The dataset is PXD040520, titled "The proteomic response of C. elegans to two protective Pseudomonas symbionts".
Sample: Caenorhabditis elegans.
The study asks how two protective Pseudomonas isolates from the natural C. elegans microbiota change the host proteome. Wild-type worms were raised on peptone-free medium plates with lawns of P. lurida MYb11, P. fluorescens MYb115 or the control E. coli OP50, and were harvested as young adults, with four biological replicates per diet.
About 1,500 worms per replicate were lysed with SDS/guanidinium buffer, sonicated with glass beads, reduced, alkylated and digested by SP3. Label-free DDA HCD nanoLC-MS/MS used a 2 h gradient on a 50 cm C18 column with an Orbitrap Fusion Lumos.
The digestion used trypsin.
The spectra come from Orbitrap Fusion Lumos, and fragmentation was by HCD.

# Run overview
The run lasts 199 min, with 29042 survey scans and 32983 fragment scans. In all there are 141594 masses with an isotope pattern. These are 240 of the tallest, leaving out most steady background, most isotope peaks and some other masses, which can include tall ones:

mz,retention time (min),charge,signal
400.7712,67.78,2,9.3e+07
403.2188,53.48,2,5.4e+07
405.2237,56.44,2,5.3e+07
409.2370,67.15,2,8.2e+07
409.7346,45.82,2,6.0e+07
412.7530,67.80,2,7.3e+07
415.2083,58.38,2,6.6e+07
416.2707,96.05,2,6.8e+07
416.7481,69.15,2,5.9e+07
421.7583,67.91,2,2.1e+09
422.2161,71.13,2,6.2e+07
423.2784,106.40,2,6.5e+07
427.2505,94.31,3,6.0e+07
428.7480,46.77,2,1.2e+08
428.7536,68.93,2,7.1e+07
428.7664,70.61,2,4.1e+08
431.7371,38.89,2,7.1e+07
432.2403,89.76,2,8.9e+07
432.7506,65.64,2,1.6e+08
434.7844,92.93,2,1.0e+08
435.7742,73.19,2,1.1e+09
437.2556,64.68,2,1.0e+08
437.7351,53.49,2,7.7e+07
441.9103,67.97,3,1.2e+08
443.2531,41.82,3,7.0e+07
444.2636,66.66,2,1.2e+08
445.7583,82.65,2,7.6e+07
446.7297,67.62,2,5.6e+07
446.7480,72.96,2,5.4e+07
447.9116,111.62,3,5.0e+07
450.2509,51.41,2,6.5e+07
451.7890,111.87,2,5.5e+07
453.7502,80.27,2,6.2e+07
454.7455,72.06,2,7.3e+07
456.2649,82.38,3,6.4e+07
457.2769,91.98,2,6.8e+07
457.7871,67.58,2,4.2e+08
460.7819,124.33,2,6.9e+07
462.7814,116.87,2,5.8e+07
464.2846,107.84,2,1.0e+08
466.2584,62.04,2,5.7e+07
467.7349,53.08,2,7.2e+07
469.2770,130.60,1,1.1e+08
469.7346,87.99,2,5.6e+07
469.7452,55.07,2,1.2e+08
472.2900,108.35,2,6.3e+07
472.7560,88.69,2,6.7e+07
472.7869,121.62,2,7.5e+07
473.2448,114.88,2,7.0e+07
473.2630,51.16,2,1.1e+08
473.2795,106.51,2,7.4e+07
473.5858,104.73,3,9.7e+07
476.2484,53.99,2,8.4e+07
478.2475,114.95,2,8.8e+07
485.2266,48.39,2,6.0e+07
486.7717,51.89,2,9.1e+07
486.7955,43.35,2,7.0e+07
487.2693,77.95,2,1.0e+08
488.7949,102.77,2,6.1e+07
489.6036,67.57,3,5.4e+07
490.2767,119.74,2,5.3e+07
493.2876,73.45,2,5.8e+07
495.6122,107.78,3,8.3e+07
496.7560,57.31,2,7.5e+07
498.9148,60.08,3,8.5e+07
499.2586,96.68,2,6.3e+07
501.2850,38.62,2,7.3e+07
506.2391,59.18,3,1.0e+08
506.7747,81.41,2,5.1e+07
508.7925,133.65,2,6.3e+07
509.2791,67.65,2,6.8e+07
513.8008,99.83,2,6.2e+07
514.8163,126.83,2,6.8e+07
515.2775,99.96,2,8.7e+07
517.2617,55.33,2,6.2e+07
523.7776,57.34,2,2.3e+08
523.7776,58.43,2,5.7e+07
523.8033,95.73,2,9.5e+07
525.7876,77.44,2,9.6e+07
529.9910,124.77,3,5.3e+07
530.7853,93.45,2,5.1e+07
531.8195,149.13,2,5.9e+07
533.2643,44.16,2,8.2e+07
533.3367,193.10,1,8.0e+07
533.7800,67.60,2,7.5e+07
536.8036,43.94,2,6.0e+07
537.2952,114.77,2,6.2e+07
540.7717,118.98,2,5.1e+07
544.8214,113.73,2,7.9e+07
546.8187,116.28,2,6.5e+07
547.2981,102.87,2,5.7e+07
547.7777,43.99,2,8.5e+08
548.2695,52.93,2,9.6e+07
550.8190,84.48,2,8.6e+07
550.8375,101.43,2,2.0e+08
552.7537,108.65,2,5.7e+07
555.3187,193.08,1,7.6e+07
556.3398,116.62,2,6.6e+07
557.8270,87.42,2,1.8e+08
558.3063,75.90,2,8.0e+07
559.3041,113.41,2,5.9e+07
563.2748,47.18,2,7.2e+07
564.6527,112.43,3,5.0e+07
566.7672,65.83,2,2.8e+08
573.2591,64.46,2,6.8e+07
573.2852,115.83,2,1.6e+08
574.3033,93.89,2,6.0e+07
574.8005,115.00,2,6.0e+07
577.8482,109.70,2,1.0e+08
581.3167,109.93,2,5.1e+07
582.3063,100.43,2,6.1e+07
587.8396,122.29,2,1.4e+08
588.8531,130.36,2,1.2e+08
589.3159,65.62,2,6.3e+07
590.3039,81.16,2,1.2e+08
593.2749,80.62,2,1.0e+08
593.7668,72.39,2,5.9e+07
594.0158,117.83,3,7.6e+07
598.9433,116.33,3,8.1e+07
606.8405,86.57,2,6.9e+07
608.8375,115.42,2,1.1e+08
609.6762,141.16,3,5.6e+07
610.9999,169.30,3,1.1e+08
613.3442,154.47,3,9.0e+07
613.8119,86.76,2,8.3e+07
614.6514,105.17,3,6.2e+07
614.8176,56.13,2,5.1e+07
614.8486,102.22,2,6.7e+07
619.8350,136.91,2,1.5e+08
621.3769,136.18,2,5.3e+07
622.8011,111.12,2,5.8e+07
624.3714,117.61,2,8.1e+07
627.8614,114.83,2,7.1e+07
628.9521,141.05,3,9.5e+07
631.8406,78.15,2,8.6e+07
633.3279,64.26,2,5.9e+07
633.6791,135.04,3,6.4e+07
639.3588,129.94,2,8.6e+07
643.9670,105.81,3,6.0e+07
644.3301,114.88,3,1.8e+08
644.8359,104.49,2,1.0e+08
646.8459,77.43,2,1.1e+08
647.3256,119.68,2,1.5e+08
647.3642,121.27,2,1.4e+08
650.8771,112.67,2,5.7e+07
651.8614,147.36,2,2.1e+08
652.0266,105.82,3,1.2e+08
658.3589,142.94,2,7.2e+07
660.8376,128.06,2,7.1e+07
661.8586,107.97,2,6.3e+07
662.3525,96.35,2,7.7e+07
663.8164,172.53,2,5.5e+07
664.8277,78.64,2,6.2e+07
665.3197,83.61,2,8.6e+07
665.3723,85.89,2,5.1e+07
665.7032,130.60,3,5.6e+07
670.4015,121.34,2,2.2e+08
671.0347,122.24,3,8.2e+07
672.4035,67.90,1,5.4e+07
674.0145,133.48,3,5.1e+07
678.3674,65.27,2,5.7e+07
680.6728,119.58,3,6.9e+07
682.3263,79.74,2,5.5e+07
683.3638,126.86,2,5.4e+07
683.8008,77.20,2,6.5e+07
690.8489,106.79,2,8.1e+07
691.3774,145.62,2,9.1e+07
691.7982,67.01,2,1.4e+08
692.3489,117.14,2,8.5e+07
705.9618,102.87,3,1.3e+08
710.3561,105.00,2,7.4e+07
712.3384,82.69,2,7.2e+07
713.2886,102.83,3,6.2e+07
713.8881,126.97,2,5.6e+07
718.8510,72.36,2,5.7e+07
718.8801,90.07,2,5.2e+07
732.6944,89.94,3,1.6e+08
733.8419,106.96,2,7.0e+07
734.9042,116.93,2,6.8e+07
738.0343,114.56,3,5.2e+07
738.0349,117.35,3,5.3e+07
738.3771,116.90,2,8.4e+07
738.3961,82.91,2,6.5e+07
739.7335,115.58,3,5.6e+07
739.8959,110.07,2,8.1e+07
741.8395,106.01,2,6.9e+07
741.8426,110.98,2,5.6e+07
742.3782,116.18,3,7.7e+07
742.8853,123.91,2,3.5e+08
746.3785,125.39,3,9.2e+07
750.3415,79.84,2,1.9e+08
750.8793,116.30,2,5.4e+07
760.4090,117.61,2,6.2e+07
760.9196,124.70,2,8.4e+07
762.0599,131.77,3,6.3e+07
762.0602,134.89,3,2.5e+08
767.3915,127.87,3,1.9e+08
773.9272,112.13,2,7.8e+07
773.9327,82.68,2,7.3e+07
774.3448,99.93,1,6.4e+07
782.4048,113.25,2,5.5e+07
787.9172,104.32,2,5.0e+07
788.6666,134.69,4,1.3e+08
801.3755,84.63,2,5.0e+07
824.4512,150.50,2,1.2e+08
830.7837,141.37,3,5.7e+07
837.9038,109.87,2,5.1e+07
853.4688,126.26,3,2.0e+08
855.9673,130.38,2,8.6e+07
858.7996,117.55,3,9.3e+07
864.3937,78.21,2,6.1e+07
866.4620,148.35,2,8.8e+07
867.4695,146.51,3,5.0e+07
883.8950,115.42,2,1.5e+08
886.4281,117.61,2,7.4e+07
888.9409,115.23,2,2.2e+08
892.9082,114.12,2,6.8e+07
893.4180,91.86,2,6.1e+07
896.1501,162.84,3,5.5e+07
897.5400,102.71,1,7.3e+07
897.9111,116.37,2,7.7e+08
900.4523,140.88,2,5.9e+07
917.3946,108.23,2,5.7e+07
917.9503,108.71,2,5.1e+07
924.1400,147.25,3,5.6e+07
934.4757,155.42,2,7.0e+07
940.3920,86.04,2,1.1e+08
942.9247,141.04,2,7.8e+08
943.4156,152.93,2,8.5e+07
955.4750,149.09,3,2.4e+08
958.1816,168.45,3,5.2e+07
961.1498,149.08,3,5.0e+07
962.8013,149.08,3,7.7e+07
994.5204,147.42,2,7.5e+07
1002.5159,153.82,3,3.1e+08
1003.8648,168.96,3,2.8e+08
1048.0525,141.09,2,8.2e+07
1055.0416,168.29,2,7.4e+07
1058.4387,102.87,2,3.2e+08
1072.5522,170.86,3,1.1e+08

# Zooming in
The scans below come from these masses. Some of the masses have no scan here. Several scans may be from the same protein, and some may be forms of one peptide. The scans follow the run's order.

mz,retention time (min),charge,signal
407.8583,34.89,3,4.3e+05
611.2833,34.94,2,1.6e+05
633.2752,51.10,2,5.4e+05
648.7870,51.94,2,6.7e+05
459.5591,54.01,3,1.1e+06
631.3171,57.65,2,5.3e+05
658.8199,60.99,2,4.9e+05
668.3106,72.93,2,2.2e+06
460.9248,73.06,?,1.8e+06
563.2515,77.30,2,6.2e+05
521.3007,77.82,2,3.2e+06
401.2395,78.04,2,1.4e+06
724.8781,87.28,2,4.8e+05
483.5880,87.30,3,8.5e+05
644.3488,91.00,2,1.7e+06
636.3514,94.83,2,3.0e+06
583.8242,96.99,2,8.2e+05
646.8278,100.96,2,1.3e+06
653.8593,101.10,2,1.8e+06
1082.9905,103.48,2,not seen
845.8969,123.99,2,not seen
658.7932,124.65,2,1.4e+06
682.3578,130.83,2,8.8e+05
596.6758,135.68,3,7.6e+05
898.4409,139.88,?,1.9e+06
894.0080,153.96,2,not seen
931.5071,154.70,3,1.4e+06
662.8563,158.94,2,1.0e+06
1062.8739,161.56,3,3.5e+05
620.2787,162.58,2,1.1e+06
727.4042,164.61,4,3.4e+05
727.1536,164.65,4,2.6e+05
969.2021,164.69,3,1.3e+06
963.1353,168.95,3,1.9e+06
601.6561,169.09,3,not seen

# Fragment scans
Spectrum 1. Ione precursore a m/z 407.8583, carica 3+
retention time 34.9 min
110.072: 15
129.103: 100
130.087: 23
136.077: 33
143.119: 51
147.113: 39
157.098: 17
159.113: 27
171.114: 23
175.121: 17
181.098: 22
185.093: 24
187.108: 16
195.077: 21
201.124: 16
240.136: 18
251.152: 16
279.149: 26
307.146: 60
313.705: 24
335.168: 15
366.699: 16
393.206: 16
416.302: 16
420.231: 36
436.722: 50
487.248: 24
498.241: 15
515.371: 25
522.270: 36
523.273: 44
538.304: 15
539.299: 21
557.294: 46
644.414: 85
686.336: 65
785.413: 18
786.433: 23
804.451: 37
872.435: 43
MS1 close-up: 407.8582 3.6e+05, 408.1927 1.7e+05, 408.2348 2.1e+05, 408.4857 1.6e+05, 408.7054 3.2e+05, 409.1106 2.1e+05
Proposed peptide: M(ox)TTSVEHLC(cam)K
Posterior probability: 99%
Alternatives: none close
From: Casein kinase I isoform alpha (kin-19, P42168)
Ion assignments: 147.113 [y1] | 307.146 [y2] | 420.231 [y3] | 557.294 [y4] | 279.149 [y4²⁺] | 686.336 [y5] | 785.413 [y6] | 393.206 [y6²⁺] | 872.435 [y7] | 436.722 [y7²⁺] | 487.248 [y8²⁺] | 129.103 [y1-H2O] | 130.087 [y1-NH3] | 185.093 [b2-CH4SO] | 110.072 [Imm-H]

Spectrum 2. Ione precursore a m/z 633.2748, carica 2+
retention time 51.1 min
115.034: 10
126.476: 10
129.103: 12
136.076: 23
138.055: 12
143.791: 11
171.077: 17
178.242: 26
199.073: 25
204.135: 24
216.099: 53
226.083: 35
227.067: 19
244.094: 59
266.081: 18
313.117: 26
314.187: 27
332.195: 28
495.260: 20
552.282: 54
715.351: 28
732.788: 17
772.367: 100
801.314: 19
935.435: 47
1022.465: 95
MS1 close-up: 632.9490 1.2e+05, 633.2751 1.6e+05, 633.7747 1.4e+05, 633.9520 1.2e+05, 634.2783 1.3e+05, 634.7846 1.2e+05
Proposed peptide: NESYGYGYQGK
Posterior probability: 99%
Alternatives: none close
From: a variant or close relative of Nematode Specific Peptide family (nsph-3.2, Q17633)
Ion assignments: 204.135 [y2] | 332.195 [y3] | 495.260 [y4] | 552.282 [y5] | 715.351 [y6] | 772.367 [y7] | 935.435 [y8] | 1022.465 [y9] | 244.094 [b2] | 129.103 [y1-H2O] | 314.187 [y3-H2O] | 226.083 [b2-H2O] | 227.067 [b2-NH3] | 313.117 [b3-H2O] | 216.099 [a2] | 136.076 [Imm-Y]

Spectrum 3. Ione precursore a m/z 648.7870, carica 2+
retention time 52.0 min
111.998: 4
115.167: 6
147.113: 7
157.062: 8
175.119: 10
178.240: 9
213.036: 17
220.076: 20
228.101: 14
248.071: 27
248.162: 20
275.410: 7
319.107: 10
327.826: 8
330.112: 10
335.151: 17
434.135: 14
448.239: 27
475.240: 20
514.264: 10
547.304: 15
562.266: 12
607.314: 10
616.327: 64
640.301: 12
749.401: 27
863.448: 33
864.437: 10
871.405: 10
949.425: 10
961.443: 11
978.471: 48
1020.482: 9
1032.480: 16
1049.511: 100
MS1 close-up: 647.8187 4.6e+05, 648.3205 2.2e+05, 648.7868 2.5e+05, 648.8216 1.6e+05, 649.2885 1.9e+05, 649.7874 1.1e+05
Proposed peptide: SC(cam)ADNTTVLC(cam)R
Posterior probability: 99%
Alternatives: none close
From: a variant or close relative of Nematode Specific Peptide family (nsph-3.2, Q17633)
Ion assignments: 175.119 [y1] | 335.151 [y2] | 448.239 [y3] | 547.304 [y4] | 749.401 [y6] | 863.448 [y7] | 978.471 [y8] | 1049.511 [y9] | 248.071 [b2] | 319.107 [b3] | 434.135 [b4] | 961.443 [y8-NH3] | 1032.480 [y9-NH3] | 220.076 [a2]

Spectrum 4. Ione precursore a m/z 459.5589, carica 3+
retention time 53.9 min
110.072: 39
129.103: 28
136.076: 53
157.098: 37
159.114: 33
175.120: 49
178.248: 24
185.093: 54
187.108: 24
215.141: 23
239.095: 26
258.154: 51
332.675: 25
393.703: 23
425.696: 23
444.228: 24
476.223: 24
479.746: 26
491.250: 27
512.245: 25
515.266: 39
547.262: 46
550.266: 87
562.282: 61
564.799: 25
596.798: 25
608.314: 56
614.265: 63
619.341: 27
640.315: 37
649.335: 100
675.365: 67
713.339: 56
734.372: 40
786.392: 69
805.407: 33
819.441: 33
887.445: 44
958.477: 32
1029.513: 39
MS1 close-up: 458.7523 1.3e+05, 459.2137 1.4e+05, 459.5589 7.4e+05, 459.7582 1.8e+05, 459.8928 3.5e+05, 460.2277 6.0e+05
Proposed peptide: unknown

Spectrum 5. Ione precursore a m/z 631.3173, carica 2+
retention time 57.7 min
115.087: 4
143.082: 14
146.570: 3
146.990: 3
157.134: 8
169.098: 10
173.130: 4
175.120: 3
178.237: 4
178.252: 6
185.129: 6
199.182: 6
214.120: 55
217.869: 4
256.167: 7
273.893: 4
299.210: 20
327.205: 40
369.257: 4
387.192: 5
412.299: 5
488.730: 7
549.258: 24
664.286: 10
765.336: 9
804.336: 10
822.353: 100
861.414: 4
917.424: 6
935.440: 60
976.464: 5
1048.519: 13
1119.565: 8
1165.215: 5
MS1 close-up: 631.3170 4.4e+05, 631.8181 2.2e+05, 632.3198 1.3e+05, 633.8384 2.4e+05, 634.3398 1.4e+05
Proposed peptide: AAALIGTDGSEEK
Posterior probability: 99%
Alternatives: none close
From: ADP-ribosylation factor-related protein 1 (CELE_R186.3, Q22013)
Ion assignments: 549.258 [y5] | 664.286 [y6] | 765.336 [y7] | 822.353 [y8] | 935.440 [y9] | 1048.519 [y10] | 1119.565 [y11] | 143.082 [b2] | 214.120 [b3] | 327.205 [b4] | 387.192 [y3-H2O] | 804.336 [y8-H2O] | 917.424 [y9-H2O] | 115.087 [a2] | 299.210 [a4] | 157.134 [internal AL-CO] | 185.129 [internal AL] | 256.167 [internal AAL]

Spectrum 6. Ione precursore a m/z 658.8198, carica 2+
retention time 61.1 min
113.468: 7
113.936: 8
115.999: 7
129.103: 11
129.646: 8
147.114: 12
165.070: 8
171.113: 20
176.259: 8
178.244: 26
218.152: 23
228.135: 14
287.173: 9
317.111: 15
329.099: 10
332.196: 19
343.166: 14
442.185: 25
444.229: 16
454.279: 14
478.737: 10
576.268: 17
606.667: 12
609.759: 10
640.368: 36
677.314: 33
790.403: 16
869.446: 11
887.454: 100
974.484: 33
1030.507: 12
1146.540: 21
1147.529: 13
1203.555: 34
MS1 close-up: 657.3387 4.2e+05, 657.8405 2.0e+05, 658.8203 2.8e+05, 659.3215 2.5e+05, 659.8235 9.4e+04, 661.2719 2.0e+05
Proposed peptide: LGGDSPLTEDGQK
Posterior probability: 99%
Alternatives: none close
From: 6-phosphofructo-2-kinase/fructose-2,6-bisphosphatase (pfkb-1.2, Q21122)
Ion assignments: 147.114 [y1] | 332.196 [y3] | 576.268 [y5] | 677.314 [y6] | 790.403 [y7] | 887.454 [y8] | 444.229 [y8²⁺] | 974.484 [y9] | 1146.540 [y11] | 1203.555 [y12] | 171.113 [b2] | 228.135 [b3] | 343.166 [b4] | 129.103 [y1-H2O] | 869.446 [y8-H2O] | 478.737 [y9-H2O²⁺] | 317.111 [internal GGDS]

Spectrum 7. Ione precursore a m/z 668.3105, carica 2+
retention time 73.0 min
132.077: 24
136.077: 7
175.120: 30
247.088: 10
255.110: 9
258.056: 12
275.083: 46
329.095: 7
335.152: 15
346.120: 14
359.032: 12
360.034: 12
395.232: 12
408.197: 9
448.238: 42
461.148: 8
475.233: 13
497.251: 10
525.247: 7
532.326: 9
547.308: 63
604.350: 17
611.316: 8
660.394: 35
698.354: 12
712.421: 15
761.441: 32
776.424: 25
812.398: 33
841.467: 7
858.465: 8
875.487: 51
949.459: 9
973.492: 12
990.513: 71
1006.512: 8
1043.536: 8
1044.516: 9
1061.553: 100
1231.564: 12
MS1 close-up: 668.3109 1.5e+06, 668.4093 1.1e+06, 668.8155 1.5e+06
Proposed peptide: NC(cam)ADNTIVLC(cam)R
Posterior probability: 99%
Alternatives: none close
From: Nematode Specific Peptide family (nsph-3.2, Q17633)
Ion assignments: 175.120 [y1] | 335.152 [y2] | 448.238 [y3] | 547.308 [y4] | 660.394 [y5] | 761.441 [y6] | 875.487 [y7] | 990.513 [y8] | 1061.553 [y9] | 275.083 [b2] | 346.120 [b3] | 461.148 [b4] | 858.465 [y7-NH3] | 973.492 [y8-NH3] | 1043.536 [y9-H2O] | 1044.516 [y9-NH3] | 258.056 [b2-NH3] | 329.095 [b3-NH3] | 247.088 [a2]

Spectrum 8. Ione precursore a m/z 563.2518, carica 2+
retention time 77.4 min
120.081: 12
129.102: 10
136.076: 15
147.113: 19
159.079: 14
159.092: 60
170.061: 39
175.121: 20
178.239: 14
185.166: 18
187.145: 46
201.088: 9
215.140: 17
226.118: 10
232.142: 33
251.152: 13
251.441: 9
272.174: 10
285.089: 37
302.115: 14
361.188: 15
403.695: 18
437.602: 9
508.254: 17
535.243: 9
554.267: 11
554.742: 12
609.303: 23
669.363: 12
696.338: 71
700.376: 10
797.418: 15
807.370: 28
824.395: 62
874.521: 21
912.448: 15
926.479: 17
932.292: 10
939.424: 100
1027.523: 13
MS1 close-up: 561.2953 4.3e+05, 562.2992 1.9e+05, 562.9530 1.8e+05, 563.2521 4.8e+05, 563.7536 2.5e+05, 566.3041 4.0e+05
Proposed peptide: WDQSTFEGR
Posterior probability: 99%
Alternatives: none close
From: Sidoreflexin (sfxn-1.5, Q22161)
Ion assignments: 175.121 [y1] | 232.142 [y2] | 361.188 [y3] | 508.254 [y4] | 609.303 [y5] | 696.338 [y6] | 824.395 [y7] | 939.424 [y8] | 302.115 [b2] | 807.370 [y7-NH3] | 403.695 [y7-H2O²⁺] | 554.742 [prec-NH3²⁺] | 120.081 [Imm-F] | 159.092 [Imm-W]

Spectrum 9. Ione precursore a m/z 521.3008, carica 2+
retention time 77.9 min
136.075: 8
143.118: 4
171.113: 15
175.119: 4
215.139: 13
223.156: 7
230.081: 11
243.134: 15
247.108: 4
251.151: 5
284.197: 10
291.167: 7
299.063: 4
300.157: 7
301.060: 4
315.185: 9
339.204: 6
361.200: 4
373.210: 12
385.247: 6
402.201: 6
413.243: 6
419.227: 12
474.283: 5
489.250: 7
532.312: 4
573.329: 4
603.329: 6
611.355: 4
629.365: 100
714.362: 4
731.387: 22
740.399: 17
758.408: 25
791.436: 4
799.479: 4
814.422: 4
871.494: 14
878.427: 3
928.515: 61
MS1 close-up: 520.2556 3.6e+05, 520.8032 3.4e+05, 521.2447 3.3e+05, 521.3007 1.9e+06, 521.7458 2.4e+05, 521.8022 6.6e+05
Proposed peptide: IGLEPIQGSK
Posterior probability: 99%
Alternatives: none close
From: Major facilitator superfamily (MFS) profile domain-containing protein (mct-6, O17328)
Ion assignments: 291.167 [y3] | 419.227 [y4] | 532.312 [y5] | 629.365 [y6] | 315.185 [y6²⁺] | 758.408 [y7] | 871.494 [y8] | 928.515 [y9] | 171.113 [b2] | 284.197 [b3] | 413.243 [b4] | 402.201 [y4-NH3] | 611.355 [y6-H2O] | 740.399 [y7-H2O] | 791.436 [b8-NH3] | 143.118 [a2] | 385.247 [a4] | 215.139 [internal LE-CO] | 243.134 [internal LE] | 300.157 [internal GLE] | 339.204 [internal PIQ]

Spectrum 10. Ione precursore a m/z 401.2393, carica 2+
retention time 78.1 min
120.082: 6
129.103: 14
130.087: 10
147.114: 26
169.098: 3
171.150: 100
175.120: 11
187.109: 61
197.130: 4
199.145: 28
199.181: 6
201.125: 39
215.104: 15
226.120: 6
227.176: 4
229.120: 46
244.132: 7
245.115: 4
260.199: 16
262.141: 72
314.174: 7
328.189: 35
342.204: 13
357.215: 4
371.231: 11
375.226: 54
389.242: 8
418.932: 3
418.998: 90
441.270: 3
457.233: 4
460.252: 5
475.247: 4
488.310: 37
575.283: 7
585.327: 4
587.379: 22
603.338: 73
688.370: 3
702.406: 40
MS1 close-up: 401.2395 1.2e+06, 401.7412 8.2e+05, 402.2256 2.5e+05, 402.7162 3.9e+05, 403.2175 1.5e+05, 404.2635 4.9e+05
Proposed peptide: VVDILDK
Posterior probability: 99%
Alternatives: none close
From: MaoC-like domain-containing protein (maoc-1, Q19058)
Ion assignments: 147.114 [y1] | 262.141 [y2] | 375.226 [y3] | 488.310 [y4] | 603.338 [y5] | 702.406 [y6] | 199.145 [b2] | 314.174 [b3] | 129.103 [y1-H2O] | 130.087 [y1-NH3] | 244.132 [y2-H2O] | 245.115 [y2-NH3] | 357.215 [y3-H2O] | 585.327 [y5-H2O] | 171.150 [a2] | 187.109 [internal VD-CO] | 199.181 [internal IL-CO] | 201.125 [internal DI-CO] | 215.104 [internal VD] | 227.176 [internal IL] | 229.120 [internal DI] | 328.189 [internal VDI] | 342.204 [internal DIL] | 441.270 [internal VDIL] | 457.233 [internal DILD]

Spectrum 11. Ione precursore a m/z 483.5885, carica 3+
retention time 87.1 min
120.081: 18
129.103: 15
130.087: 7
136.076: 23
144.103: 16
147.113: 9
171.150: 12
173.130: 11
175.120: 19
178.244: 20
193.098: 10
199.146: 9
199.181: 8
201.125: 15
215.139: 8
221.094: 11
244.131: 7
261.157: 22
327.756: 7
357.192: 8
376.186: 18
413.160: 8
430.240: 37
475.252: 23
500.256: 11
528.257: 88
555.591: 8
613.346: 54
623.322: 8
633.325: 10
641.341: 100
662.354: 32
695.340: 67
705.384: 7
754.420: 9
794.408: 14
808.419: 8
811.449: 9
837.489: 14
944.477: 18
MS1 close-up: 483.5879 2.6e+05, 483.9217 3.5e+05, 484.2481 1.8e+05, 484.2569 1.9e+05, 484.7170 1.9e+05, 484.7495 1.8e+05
Proposed peptide: RAEGNLLGYVDNK
Posterior probability: 99%
Alternatives: none close
From: Nematode Specific Peptide family (nsph-3.2, Q17633)
Ion assignments: 147.113 [y1] | 261.157 [y2] | 376.186 [y3] | 475.252 [y4] | 695.340 [y6] | 808.419 [y7] | 357.192 [b3] | 528.257 [b5] | 641.341 [b6] | 754.420 [b7] | 811.449 [b8] | 129.103 [y1-H2O] | 130.087 [y1-NH3] | 244.131 [y2-NH3] | 623.322 [b6-H2O] | 613.346 [a6] | 193.098 [internal GY-CO] | 221.094 [internal GY] | 136.076 [Imm-Y]

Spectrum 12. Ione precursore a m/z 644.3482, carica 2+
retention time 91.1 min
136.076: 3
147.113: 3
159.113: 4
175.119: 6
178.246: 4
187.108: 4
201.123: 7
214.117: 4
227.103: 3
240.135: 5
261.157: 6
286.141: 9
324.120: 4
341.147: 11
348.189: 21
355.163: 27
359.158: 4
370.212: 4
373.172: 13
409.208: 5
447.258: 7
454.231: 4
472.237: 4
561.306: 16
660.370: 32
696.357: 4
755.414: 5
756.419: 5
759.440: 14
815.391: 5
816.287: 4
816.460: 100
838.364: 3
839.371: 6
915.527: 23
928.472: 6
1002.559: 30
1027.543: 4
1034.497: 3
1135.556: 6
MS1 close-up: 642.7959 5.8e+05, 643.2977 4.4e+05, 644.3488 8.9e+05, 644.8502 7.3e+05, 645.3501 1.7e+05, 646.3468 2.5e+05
Proposed peptide: GDISVGVVNVSGGK
Posterior probability: 99%
Alternatives: none close
From: a variant or close relative of Nematode Specific Peptide family (nsph-3.2, Q17633)
Ion assignments: 147.113 [y1] | 261.157 [y3] | 348.189 [y4] | 447.258 [y5] | 561.306 [y6] | 660.370 [y7] | 759.440 [y8] | 816.460 [y9] | 915.527 [y10] | 1002.559 [y11] | 286.141 [b3] | 373.172 [b4] | 472.237 [b5] | 1027.543 [b11] | 187.108 [y2-NH3] | 355.163 [b4-H2O] | 454.231 [b5-H2O] | 201.123 [internal IS] | 214.117 [internal VN] | 370.212 [internal GVVN]

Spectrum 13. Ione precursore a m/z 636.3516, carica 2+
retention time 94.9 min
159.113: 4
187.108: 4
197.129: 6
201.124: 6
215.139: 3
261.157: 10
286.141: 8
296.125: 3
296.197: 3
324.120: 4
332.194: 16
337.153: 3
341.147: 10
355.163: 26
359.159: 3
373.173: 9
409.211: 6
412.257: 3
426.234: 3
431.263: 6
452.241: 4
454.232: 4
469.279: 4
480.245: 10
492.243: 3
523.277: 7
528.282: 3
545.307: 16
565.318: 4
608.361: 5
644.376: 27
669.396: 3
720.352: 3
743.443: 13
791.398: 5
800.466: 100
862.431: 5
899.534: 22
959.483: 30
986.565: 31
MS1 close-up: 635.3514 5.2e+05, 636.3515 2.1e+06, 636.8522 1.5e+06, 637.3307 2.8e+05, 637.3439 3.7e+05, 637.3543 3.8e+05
Proposed peptide: GDISVGVVNVAGGK
Posterior probability: 99%
Alternatives: none close
From: Nematode Specific Peptide family (nsph-3.2, Q17633)
Ion assignments: 261.157 [y3] | 332.194 [y4] | 431.263 [y5] | 545.307 [y6] | 644.376 [y7] | 743.443 [y8] | 800.466 [y9] | 899.534 [y10] | 986.565 [y11] | 286.141 [b3] | 373.173 [b4] | 187.108 [y2-NH3] | 528.282 [y6-NH3] | 355.163 [b4-H2O] | 454.232 [b5-H2O] | 201.124 [internal IS] | 412.257 [internal VVNV]
Probable co-eluting peptide: ITVPAALDTESR (2+, m/z 636.84): 215.139 [b2] | 492.243 [y4] | 720.352 [y6] | 791.398 [y7] | 862.431 [y8] | 959.483 [y9]

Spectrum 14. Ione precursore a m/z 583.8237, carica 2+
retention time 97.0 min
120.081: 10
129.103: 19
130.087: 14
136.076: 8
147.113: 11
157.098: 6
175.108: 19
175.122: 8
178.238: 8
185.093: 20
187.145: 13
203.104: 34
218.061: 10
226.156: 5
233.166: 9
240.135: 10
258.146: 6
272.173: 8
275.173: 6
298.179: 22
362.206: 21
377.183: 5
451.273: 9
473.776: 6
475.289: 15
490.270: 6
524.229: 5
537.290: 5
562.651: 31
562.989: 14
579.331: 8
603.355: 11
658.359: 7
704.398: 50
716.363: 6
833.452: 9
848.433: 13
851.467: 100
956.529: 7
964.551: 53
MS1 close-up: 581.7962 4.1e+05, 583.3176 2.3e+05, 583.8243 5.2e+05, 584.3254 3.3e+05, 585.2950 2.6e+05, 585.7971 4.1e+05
Proposed peptide: TTIFTQLSQK
Posterior probability: 99%
Alternatives: none close
From: ADP-ribosylation factor-related protein 1 (CELE_R186.3, Q22013)
Ion assignments: 147.113 [y1] | 275.173 [y2] | 362.206 [y3] | 475.289 [y4] | 603.355 [y5] | 704.398 [y6] | 851.467 [y7] | 964.551 [y8] | 203.104 [b2] | 129.103 [y1-H2O] | 130.087 [y1-NH3] | 258.146 [y2-NH3] | 833.452 [y7-H2O] | 473.776 [y8-H2O²⁺] | 185.093 [b2-H2O] | 298.179 [b3-H2O] | 175.108 [a2] | 377.183 [internal FTQ] | 490.270 [internal IFTQ] | 120.081 [Imm-F]

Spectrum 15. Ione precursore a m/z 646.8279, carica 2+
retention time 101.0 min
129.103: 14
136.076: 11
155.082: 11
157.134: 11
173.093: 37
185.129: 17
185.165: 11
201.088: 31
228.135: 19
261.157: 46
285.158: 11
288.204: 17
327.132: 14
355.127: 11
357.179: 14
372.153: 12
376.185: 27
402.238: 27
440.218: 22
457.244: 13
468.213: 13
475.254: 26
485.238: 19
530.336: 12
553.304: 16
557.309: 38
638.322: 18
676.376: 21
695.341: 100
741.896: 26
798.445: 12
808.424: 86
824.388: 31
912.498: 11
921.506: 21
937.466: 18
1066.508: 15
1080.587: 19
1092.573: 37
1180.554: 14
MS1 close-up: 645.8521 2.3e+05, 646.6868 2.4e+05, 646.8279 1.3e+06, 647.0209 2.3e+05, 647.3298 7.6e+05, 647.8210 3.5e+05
Compared with scan 11, the neutral mass is about 156.10 Da lighter. Recurring here: scan 11's y2, y3, y4, y6 and y7. Shifted by that mass: scan 11's b3 to 201.088 (b2 here), b5 to 372.153 (b4 here), b6 to 485.238 (b5 here).
Proposed peptide: AEGNLLGYVDNK
Posterior probability: 99%
Alternatives: none close
From: Nematode Specific Peptide family (nsph-3.2, Q17633)
Ion assignments: 261.157 [y2] | 376.185 [y3] | 475.254 [y4] | 638.322 [y5] | 695.341 [y6] | 808.424 [y7] | 921.506 [y8] | 1092.573 [y10] | 201.088 [b2] | 372.153 [b4] | 485.238 [b5] | 129.103 [y1-H2O] | 457.244 [y4-H2O] | 355.127 [b4-NH3] | 468.213 [b5-NH3] | 173.093 [a2] | 228.135 [internal NL] | 285.158 [internal GNL] | 136.076 [Imm-Y]

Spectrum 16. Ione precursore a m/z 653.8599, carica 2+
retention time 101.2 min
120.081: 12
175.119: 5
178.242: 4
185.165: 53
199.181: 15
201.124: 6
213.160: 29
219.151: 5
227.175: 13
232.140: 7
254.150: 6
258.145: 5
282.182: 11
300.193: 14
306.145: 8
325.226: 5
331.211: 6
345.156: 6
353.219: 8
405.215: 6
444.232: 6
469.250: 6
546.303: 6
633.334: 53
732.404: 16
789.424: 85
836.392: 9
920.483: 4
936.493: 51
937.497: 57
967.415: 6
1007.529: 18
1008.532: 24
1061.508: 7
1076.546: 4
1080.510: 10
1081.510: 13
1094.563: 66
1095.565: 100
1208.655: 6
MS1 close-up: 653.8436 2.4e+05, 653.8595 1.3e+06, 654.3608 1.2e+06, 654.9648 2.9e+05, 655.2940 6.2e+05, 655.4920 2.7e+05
Proposed peptide: VLSAFGVSNTVGR
Posterior probability: 99%
Alternatives: none close
From: Major facilitator superfamily (MFS) profile domain-containing protein (mct-6, O17328)
Ion assignments: 175.119 [y1] | 232.140 [y2] | 331.211 [y3] | 546.303 [y5] | 633.334 [y6] | 732.404 [y7] | 789.424 [y8] | 936.493 [y9] | 1007.529 [y10] | 1094.563 [y11] | 213.160 [b2] | 300.193 [b3] | 1076.546 [y11-H2O] | 282.182 [b3-H2O] | 353.219 [b4-H2O] | 185.165 [a2] | 201.124 [internal LS] | 258.145 [internal TVG] | 306.145 [internal SAF] | 120.081 [Imm-F] | 937.497 [y9 iso1]

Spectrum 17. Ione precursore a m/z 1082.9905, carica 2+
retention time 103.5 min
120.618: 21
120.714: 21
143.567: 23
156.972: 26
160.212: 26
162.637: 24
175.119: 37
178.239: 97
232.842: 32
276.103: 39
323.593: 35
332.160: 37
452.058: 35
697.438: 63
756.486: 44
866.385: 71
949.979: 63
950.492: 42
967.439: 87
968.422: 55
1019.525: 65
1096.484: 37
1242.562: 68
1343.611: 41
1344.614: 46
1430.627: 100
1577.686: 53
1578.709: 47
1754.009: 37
Proposed peptide: IAM(ox)QQFSTFQTGSGNFGGDR
Posterior probability: 90%
Alternatives: none close
From: MaoC-like domain-containing protein (maoc-1, Q19058)
Ion assignments: 175.119 [y1] | 866.385 [y9] | 967.439 [y10] | 1242.562 [y12] | 1343.611 [y13] | 1430.627 [y14] | 1577.686 [y15] | 332.160 [b3] | 1344.614 [y13 iso1]

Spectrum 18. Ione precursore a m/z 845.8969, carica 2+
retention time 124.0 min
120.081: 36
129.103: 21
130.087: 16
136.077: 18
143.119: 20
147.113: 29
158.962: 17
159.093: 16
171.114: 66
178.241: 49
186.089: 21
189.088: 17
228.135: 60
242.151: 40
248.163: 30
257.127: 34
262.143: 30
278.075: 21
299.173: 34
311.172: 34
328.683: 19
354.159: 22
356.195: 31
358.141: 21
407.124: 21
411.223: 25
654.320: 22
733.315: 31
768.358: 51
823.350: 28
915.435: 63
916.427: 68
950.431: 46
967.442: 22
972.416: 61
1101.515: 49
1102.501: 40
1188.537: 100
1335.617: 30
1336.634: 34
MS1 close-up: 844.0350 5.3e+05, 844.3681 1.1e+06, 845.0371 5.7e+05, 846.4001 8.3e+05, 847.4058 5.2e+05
Proposed peptide: VAANFSWFNNEYTK
Posterior probability: 99%
Alternatives: none close
From: a variant or close relative of Nematode Specific Peptide family (nsph-3.2, Q17633)
Ion assignments: 147.113 [y1] | 248.163 [y2] | 411.223 [y3] | 654.320 [y5] | 768.358 [y6] | 915.435 [y7] | 1101.515 [y8] | 1188.537 [y9] | 1335.617 [y10] | 171.114 [b2] | 242.151 [b3] | 356.195 [b4] | 129.103 [y1-H2O] | 130.087 [y1-NH3] | 143.119 [a2] | 186.089 [internal AN] | 257.127 [internal AAN] | 358.141 [internal NNE] | 120.081 [Imm-F] | 136.077 [Imm-Y] | 159.093 [Imm-W]

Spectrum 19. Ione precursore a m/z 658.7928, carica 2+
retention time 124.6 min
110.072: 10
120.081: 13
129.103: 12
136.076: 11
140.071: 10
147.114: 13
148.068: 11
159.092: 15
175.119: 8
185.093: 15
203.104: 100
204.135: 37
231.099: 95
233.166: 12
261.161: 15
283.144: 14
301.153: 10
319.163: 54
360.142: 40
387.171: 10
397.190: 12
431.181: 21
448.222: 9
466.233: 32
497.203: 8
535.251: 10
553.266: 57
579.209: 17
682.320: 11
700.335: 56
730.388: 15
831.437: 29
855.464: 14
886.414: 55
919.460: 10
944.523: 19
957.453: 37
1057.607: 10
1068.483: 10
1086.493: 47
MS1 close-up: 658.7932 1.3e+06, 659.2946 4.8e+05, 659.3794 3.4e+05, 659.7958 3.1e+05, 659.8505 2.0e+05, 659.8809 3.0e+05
Proposed peptide: TEEAWFSFN(deam)GK
Posterior probability: 99%
Alternatives: none close
From: Nematode Specific Peptide family (nsph-3.2, Q17633)
Ion assignments: 147.114 [y1] | 204.135 [y2] | 319.163 [y3] | 466.233 [y4] | 553.266 [y5] | 700.335 [y6] | 886.414 [y7] | 957.453 [y8] | 1086.493 [y9] | 231.099 [b2] | 360.142 [b3] | 431.181 [b4] | 129.103 [y1-H2O] | 301.153 [y3-H2O] | 448.222 [y4-H2O] | 535.251 [y5-H2O] | 682.320 [y6-H2O] | 1068.483 [y9-H2O] | 203.104 [a2] | 387.171 [internal EAW] | 497.203 [internal FSFN(deam)] | 120.081 [Imm-F] | 159.092 [Imm-W]

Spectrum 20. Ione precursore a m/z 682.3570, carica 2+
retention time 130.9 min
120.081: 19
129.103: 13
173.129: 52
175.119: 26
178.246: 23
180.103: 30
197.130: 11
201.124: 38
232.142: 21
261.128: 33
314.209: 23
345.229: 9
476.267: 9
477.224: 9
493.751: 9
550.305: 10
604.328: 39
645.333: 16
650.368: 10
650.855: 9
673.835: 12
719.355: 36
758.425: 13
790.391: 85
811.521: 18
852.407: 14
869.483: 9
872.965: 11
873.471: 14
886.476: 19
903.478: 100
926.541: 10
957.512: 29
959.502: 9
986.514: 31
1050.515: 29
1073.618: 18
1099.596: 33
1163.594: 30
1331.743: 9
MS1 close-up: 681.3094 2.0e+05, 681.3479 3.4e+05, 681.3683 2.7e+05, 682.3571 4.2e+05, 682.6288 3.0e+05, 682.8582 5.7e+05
Proposed peptide: TVLM(ox)LADQMIGR
Posterior probability: 99%
Alternatives: none close
From: Casein kinase I isoform alpha (kin-19, P42168)
Ion assignments: 175.119 [y1] | 232.142 [y2] | 345.229 [y3] | 476.267 [y4] | 604.328 [y5] | 719.355 [y6] | 790.391 [y7] | 903.478 [y8] | 1050.515 [y9] | 1163.594 [y10] | 201.124 [b2] | 314.209 [b3] | 986.514 [y9-CH4SO] | 1099.596 [y10-CH4SO] | 173.129 [a2] | 261.128 [internal LM(ox)]

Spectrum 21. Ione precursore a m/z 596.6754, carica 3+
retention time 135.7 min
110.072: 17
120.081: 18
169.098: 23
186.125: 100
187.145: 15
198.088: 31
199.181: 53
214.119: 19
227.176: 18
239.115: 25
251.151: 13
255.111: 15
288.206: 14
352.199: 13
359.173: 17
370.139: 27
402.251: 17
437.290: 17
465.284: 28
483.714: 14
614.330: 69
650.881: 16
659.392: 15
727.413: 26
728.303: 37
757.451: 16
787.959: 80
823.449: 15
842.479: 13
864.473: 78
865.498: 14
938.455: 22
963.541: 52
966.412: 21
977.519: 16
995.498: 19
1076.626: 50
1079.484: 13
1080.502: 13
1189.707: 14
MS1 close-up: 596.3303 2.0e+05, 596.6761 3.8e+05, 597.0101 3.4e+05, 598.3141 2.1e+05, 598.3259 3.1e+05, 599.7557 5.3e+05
Proposed peptide: NVGSIQLLVHLPDNLR
Posterior probability: 99%
Alternatives: none close
From: a variant or close relative of Nematode Specific Peptide family (nsph-3.2, Q17633)
Ion assignments: 288.206 [y2] | 402.251 [y3] | 614.330 [y5] | 727.413 [y6] | 864.473 [y7] | 963.541 [y8] | 1076.626 [y9] | 1189.707 [y10] | 659.392 [y11²⁺] | 787.959 [y14²⁺] | 214.119 [b2] | 650.881 [y11-NH3²⁺] | 186.125 [a2] | 199.181 [internal LL-CO] | 227.176 [internal LL] | 251.151 [internal HL] | 110.072 [Imm-H]

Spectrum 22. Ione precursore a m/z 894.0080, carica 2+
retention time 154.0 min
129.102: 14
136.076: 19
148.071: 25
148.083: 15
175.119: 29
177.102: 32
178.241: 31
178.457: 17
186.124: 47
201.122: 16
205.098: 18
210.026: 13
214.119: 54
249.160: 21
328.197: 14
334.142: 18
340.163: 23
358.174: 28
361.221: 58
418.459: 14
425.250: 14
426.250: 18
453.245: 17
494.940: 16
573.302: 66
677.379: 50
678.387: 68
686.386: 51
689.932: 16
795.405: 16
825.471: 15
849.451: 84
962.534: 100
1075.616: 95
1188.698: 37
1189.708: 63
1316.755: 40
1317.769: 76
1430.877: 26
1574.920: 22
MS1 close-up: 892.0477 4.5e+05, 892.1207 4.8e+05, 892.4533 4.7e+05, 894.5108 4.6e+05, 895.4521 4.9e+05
Proposed peptide: NVGSIQLLIYLPDSVR
Posterior probability: 99%
Alternatives: none close
From: Nematode Specific Peptide family (nsph-3.2, Q17633)
Ion assignments: 175.119 [y1] | 361.221 [y3] | 573.302 [y5] | 686.386 [y6] | 849.451 [y7] | 962.534 [y8] | 1075.616 [y9] | 1188.698 [y10] | 1316.755 [y11] | 214.119 [b2] | 358.174 [b4] | 340.163 [b4-H2O] | 453.245 [b5-H2O] | 186.124 [a2] | 201.122 [internal SI] | 136.076 [Imm-Y]

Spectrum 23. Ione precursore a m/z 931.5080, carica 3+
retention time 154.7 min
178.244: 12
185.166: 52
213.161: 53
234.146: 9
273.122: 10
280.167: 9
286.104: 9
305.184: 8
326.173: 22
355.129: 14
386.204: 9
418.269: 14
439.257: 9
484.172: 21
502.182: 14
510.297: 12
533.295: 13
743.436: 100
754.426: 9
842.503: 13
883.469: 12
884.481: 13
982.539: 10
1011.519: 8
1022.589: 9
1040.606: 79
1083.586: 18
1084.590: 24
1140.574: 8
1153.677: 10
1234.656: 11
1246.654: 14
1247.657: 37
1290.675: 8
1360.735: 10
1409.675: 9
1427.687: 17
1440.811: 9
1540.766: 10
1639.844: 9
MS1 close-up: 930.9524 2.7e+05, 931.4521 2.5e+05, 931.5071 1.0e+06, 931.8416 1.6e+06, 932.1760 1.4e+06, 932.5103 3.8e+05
Proposed peptide: IVISNAFIDLHEASELPTVPIDLASK
Posterior probability: 90%
Alternatives: none close
From: MaoC-like domain-containing protein (maoc-1, Q19058)
Ion assignments: 234.146 [y2] | 305.184 [y3] | 418.269 [y4] | 533.295 [y5] | 743.436 [y7] | 842.503 [y8] | 1040.606 [y10] | 1440.811 [y14] | 213.161 [b2] | 1639.844 [b15] | 1022.589 [y10-H2O] | 510.297 [b5-NH3] | 185.166 [a2] | 273.122 [internal SNA] | 326.173 [internal PID] | 386.204 [internal ISNA] | 439.257 [internal PIDL]

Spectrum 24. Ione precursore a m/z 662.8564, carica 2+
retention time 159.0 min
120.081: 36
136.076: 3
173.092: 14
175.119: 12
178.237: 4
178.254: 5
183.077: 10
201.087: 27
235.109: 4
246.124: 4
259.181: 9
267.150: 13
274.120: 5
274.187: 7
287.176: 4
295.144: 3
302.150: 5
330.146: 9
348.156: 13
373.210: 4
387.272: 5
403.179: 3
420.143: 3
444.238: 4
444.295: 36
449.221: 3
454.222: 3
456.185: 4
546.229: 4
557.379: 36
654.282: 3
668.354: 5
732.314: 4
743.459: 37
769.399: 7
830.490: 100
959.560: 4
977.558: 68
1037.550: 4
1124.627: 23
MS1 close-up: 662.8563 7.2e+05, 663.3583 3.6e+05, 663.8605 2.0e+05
Proposed peptide: EAFFSWIGLVR
Posterior probability: 99%
Alternatives: none close
From: C-type lectin domain-containing protein 87 (clec-87, Q9XVS3)
Ion assignments: 175.119 [y1] | 274.187 [y2] | 387.272 [y3] | 444.295 [y4] | 557.379 [y5] | 743.459 [y6] | 830.490 [y7] | 977.558 [y8] | 1124.627 [y9] | 201.087 [b2] | 348.156 [b3] | 183.077 [b2-H2O] | 330.146 [b3-H2O] | 173.092 [a2] | 235.109 [internal FS] | 246.124 [internal SW-CO] | 267.150 [internal FF-CO] | 274.120 [internal SW] | 295.144 [internal FF] | 120.081 [Imm-F]

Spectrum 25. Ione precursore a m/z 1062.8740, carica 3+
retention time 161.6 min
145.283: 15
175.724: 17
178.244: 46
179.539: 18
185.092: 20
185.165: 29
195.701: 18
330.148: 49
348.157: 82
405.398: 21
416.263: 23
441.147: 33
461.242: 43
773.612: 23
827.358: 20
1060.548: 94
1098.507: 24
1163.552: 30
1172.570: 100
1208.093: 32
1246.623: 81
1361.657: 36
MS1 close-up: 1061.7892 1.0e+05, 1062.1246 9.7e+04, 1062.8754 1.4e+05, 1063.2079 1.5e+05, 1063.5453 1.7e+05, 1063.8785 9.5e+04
Proposed peptide: VLPSYIVAPGFQAHTLMDWPGVEFDLQR
Posterior probability: 60%
Alternatives: none close
From: MaoC-like domain-containing protein (maoc-1, Q19058), if the peptide is right
Ion assignments: 416.263 [y3] | 1060.548 [y9] | 1246.623 [y10] | 1361.657 [y11] | 1172.570 [y20²⁺] | 1208.093 [y21²⁺] | 1163.552 [y20-H2O²⁺] | 185.165 [a2] | 185.092 [internal PS] | 330.148 [internal PSY-H2O] | 348.157 [internal PSY] | 461.242 [internal LPSY]

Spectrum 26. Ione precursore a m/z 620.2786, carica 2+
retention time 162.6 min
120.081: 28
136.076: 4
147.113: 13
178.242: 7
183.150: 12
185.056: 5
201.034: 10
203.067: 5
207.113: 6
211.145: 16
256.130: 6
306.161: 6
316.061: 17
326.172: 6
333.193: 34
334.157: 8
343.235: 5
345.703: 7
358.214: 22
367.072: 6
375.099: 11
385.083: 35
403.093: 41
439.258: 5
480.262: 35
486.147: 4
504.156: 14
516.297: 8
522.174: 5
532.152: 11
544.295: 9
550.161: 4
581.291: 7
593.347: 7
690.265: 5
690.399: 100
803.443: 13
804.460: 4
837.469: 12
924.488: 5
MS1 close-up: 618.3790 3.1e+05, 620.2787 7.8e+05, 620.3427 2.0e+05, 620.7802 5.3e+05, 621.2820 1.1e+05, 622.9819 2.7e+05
Proposed peptide: C(pyrocam)GDSFPIFWK
Posterior probability: 75%
Alternatives: none close
From: Nematode Specific Peptide family (nsph-3.2, Q17633), if the peptide is right
Ion assignments: 147.113 [y1] | 333.193 [y2] | 480.262 [y3] | 593.347 [y4] | 690.399 [y5] | 345.703 [y5²⁺] | 837.469 [y6] | 201.034 [b2] | 316.061 [b3] | 403.093 [b4] | 550.161 [b5] | 385.083 [b4-H2O] | 532.152 [b5-H2O] | 375.099 [a4] | 183.150 [internal PI-CO] | 185.056 [internal DS-H2O] | 203.067 [internal DS] | 211.145 [internal PI] | 306.161 [internal FW-CO] | 334.157 [internal FW] | 358.214 [internal FPI] | 544.295 [internal PIFW] | 120.081 [Imm-F]

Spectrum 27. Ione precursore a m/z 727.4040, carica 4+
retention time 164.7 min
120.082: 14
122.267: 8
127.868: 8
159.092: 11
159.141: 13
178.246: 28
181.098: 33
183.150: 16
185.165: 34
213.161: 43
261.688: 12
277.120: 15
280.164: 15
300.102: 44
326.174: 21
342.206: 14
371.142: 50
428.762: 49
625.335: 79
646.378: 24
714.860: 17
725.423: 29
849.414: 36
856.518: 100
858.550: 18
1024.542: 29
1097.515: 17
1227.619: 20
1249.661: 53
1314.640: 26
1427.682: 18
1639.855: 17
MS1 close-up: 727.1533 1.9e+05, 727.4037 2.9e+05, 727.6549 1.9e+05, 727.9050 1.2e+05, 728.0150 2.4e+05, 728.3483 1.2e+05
Proposed peptide: IVISNAFIDLHEASELPTVPIDLASKL isolated at M+1
Posterior probability: 60%
Alternatives: none close
From: MaoC-like domain-containing protein (maoc-1, Q19058), if the peptide is right
Ion assignments: 646.378 [y6] | 856.518 [y8] | 428.762 [y8²⁺] | 1024.542 [y19²⁺] | 213.161 [b2] | 1639.855 [b15] | 185.165 [a2] | 326.174 [internal PID] | 342.206 [internal IDL] | 120.082 [Imm-F]

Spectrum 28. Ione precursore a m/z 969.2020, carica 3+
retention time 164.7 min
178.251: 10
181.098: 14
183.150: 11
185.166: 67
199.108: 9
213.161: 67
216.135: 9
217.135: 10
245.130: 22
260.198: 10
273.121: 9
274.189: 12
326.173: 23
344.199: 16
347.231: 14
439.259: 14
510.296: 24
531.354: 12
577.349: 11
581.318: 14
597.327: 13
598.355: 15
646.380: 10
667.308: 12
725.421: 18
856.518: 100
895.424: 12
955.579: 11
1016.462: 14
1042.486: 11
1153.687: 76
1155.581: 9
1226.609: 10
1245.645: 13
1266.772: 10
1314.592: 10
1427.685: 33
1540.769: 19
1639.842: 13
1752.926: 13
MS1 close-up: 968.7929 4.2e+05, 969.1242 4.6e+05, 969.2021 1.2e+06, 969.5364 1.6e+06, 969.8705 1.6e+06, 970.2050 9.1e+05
Compared with scan 23, the neutral mass is about 113.08 Da heavier. Recurring here: scan 23's b2 and b15. Moved by the same mass: that scan's y2 to 347.231 (y3 here), y4 to 531.354 (y5 here), y5 to 646.380 (y6 here), y7 to 856.518 (y8 here), y8 to 955.579 (y9 here).
Proposed peptide: IVISNAFIDLHEASELPTVPIDLASKL
Posterior probability: 90%
Alternatives: none close
From: MaoC-like domain-containing protein (maoc-1, Q19058)
Ion assignments: 260.198 [y2] | 347.231 [y3] | 531.354 [y5] | 646.380 [y6] | 856.518 [y8] | 955.579 [y9] | 1153.687 [y11] | 577.349 [y11²⁺] | 1266.772 [y12] | 213.161 [b2] | 598.355 [b6] | 1639.842 [b15] | 1752.926 [b16] | 510.296 [b5-NH3] | 185.166 [a2] | 181.098 [internal PT-H2O] | 199.108 [internal PT] | 216.135 [internal SK] | 273.121 [internal SNA] | 326.173 [internal PID] | 439.259 [internal PIDL] | 597.327 [internal PIDLAS]

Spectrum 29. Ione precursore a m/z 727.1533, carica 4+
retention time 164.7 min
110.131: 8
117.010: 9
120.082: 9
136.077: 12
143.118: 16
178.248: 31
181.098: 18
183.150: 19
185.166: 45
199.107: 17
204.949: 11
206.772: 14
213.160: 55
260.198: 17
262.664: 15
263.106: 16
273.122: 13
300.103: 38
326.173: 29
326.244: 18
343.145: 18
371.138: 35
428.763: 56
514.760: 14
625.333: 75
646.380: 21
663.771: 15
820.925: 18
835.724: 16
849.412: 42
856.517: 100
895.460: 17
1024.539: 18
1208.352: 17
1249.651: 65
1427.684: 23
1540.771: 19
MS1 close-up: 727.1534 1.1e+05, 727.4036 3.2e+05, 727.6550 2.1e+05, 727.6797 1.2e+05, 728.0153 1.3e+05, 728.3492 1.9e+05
Same neutral mass as scan 28, at another charge and at about the same time. The peaks in common include that scan's b2, y2, y6 and y8.
Proposed peptide: IVISNAFIDLHEASELPTVPIDLASKL
Posterior probability: 60%
Alternatives: none close
From: MaoC-like domain-containing protein (maoc-1, Q19058), if the peptide is right
Ion assignments: 260.198 [y2] | 646.380 [y6] | 856.517 [y8] | 428.763 [y8²⁺] | 213.160 [b2] | 326.244 [b3] | 185.166 [a2] | 273.122 [internal SNA] | 326.173 [internal PID] | 120.082 [Imm-F]

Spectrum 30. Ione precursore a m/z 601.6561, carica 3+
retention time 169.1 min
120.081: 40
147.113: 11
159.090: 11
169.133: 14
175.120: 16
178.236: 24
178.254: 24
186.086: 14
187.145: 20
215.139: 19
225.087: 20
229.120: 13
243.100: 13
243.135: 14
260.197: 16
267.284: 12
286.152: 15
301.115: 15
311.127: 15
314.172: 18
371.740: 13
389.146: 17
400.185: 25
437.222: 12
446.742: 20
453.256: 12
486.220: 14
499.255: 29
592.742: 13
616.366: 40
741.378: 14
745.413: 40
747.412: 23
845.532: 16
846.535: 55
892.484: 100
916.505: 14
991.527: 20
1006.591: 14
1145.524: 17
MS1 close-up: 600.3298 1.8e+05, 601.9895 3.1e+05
Proposed peptide: NADVVIEAVFEDLQLK
Posterior probability: 99%
Alternatives: none close
From: Trifunctional enzyme subunit alpha, mitochondrial (ech-1.2, Q9GYT0)
Ion assignments: 147.113 [y1] | 260.197 [y2] | 616.366 [y5] | 745.413 [y6] | 892.484 [y7] | 446.742 [y7²⁺] | 991.527 [y8] | 186.086 [b2] | 301.115 [b3] | 400.185 [b4] | 499.255 [b5] | 741.378 [b7] | 215.139 [internal IE-CO] | 229.120 [internal DL] | 243.135 [internal IE] | 314.172 [internal DVV] | 486.220 [internal EDLQ] | 120.081 [Imm-F]

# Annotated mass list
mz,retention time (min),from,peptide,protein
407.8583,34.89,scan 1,M(ox)TTSVEHLC(cam)K,kin-19
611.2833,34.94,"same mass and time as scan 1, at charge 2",M(ox)TTSVEHLC(cam)K,kin-19
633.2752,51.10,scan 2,NESYGYGYQGK,a variant or close relative of nsph-3.2
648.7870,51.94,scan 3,SC(cam)ADNTTVLC(cam)R,a variant or close relative of nsph-3.2
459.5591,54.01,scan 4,unassigned,-
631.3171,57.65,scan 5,AAALIGTDGSEEK,ADP-ribosylation factor-related protein 1 (Q22013)
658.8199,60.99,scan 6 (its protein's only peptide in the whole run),LGGDSPLTEDGQK,pfkb-1.2 (rests on one peptide)
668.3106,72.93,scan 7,NC(cam)ADNTIVLC(cam)R,nsph-3.2
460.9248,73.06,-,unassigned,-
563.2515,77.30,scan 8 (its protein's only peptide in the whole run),WDQSTFEGR,sfxn-1.5 (rests on one peptide)
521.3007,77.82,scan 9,IGLEPIQGSK,mct-6
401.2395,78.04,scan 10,VVDILDK,maoc-1
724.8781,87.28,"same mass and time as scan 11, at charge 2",RAEGNLLGYVDNK,nsph-3.2
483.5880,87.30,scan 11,RAEGNLLGYVDNK,nsph-3.2
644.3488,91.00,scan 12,GDISVGVVNVSGGK,a variant or close relative of nsph-3.2
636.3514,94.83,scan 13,GDISVGVVNVAGGK,nsph-3.2
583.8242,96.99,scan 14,TTIFTQLSQK,ADP-ribosylation factor-related protein 1 (Q22013)
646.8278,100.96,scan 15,AEGNLLGYVDNK,nsph-3.2
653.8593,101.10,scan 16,VLSAFGVSNTVGR,mct-6
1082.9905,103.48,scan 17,IAM(ox)QQFSTFQTGSGNFGGDR,maoc-1
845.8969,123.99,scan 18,VAANFSWFNNEYTK,a variant or close relative of nsph-3.2
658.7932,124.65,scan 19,TEEAWFSFN(deam)GK,nsph-3.2
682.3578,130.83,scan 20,TVLM(ox)LADQMIGR,kin-19
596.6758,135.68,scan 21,NVGSIQLLVHLPDNLR,a variant or close relative of nsph-3.2
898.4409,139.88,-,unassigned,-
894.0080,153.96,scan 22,NVGSIQLLIYLPDSVR,nsph-3.2
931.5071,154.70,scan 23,IVISNAFIDLHEASELPTVPIDLASK,maoc-1
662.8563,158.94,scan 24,EAFFSWIGLVR,clec-87
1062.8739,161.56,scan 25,VLPSYIVAPGFQAHTLMDWPGVEFDLQR (uncertain),"maoc-1, if the peptide is right"
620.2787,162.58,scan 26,C(pyrocam)GDSFPIFWK (uncertain),"nsph-3.2, if the peptide is right"
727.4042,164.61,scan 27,IVISNAFIDLHEASELPTVPIDLASKL isolated at M+1 (uncertain),"maoc-1, if the peptide is right"
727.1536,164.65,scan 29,IVISNAFIDLHEASELPTVPIDLASKL (uncertain),"maoc-1, if the peptide is right"
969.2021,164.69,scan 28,IVISNAFIDLHEASELPTVPIDLASKL,maoc-1
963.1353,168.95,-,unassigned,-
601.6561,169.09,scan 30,NADVVIEAVFEDLQLK,ech-1.2

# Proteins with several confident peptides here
- Scans 1 and 20: 2 peptides of Casein kinase I isoform alpha (kin-19, P42168). These scans cover residues 111-122 and 240-249 of its 341 residues.
- Scans 2, 3, 7, 11, 12, 13, 15, 18, 19, 21 and 22: 11 peptides of Nematode Specific Peptide family (nsph-3.2, Q17633) or of its close relatives. Scan 26 may belong here too.
- Scans 5 and 14: 2 peptides of ADP-ribosylation factor-related protein 1 (CELE_R186.3, Q22013). These scans cover residues 52-61 and 184-196 of its 240 residues.
- Scans 9 and 16: 2 peptides of Major facilitator superfamily (MFS) profile domain-containing protein (mct-6, O17328). These scans cover residues 420-442 of its 594 residues.
- Scans 10, 17, 23 and 28: 4 peptides of MaoC-like domain-containing protein (maoc-1, Q19058). These scans cover residues 103-109, 129-148 and 272-298 of its 298 residues. Scans 25, 27 and 29 may belong here too.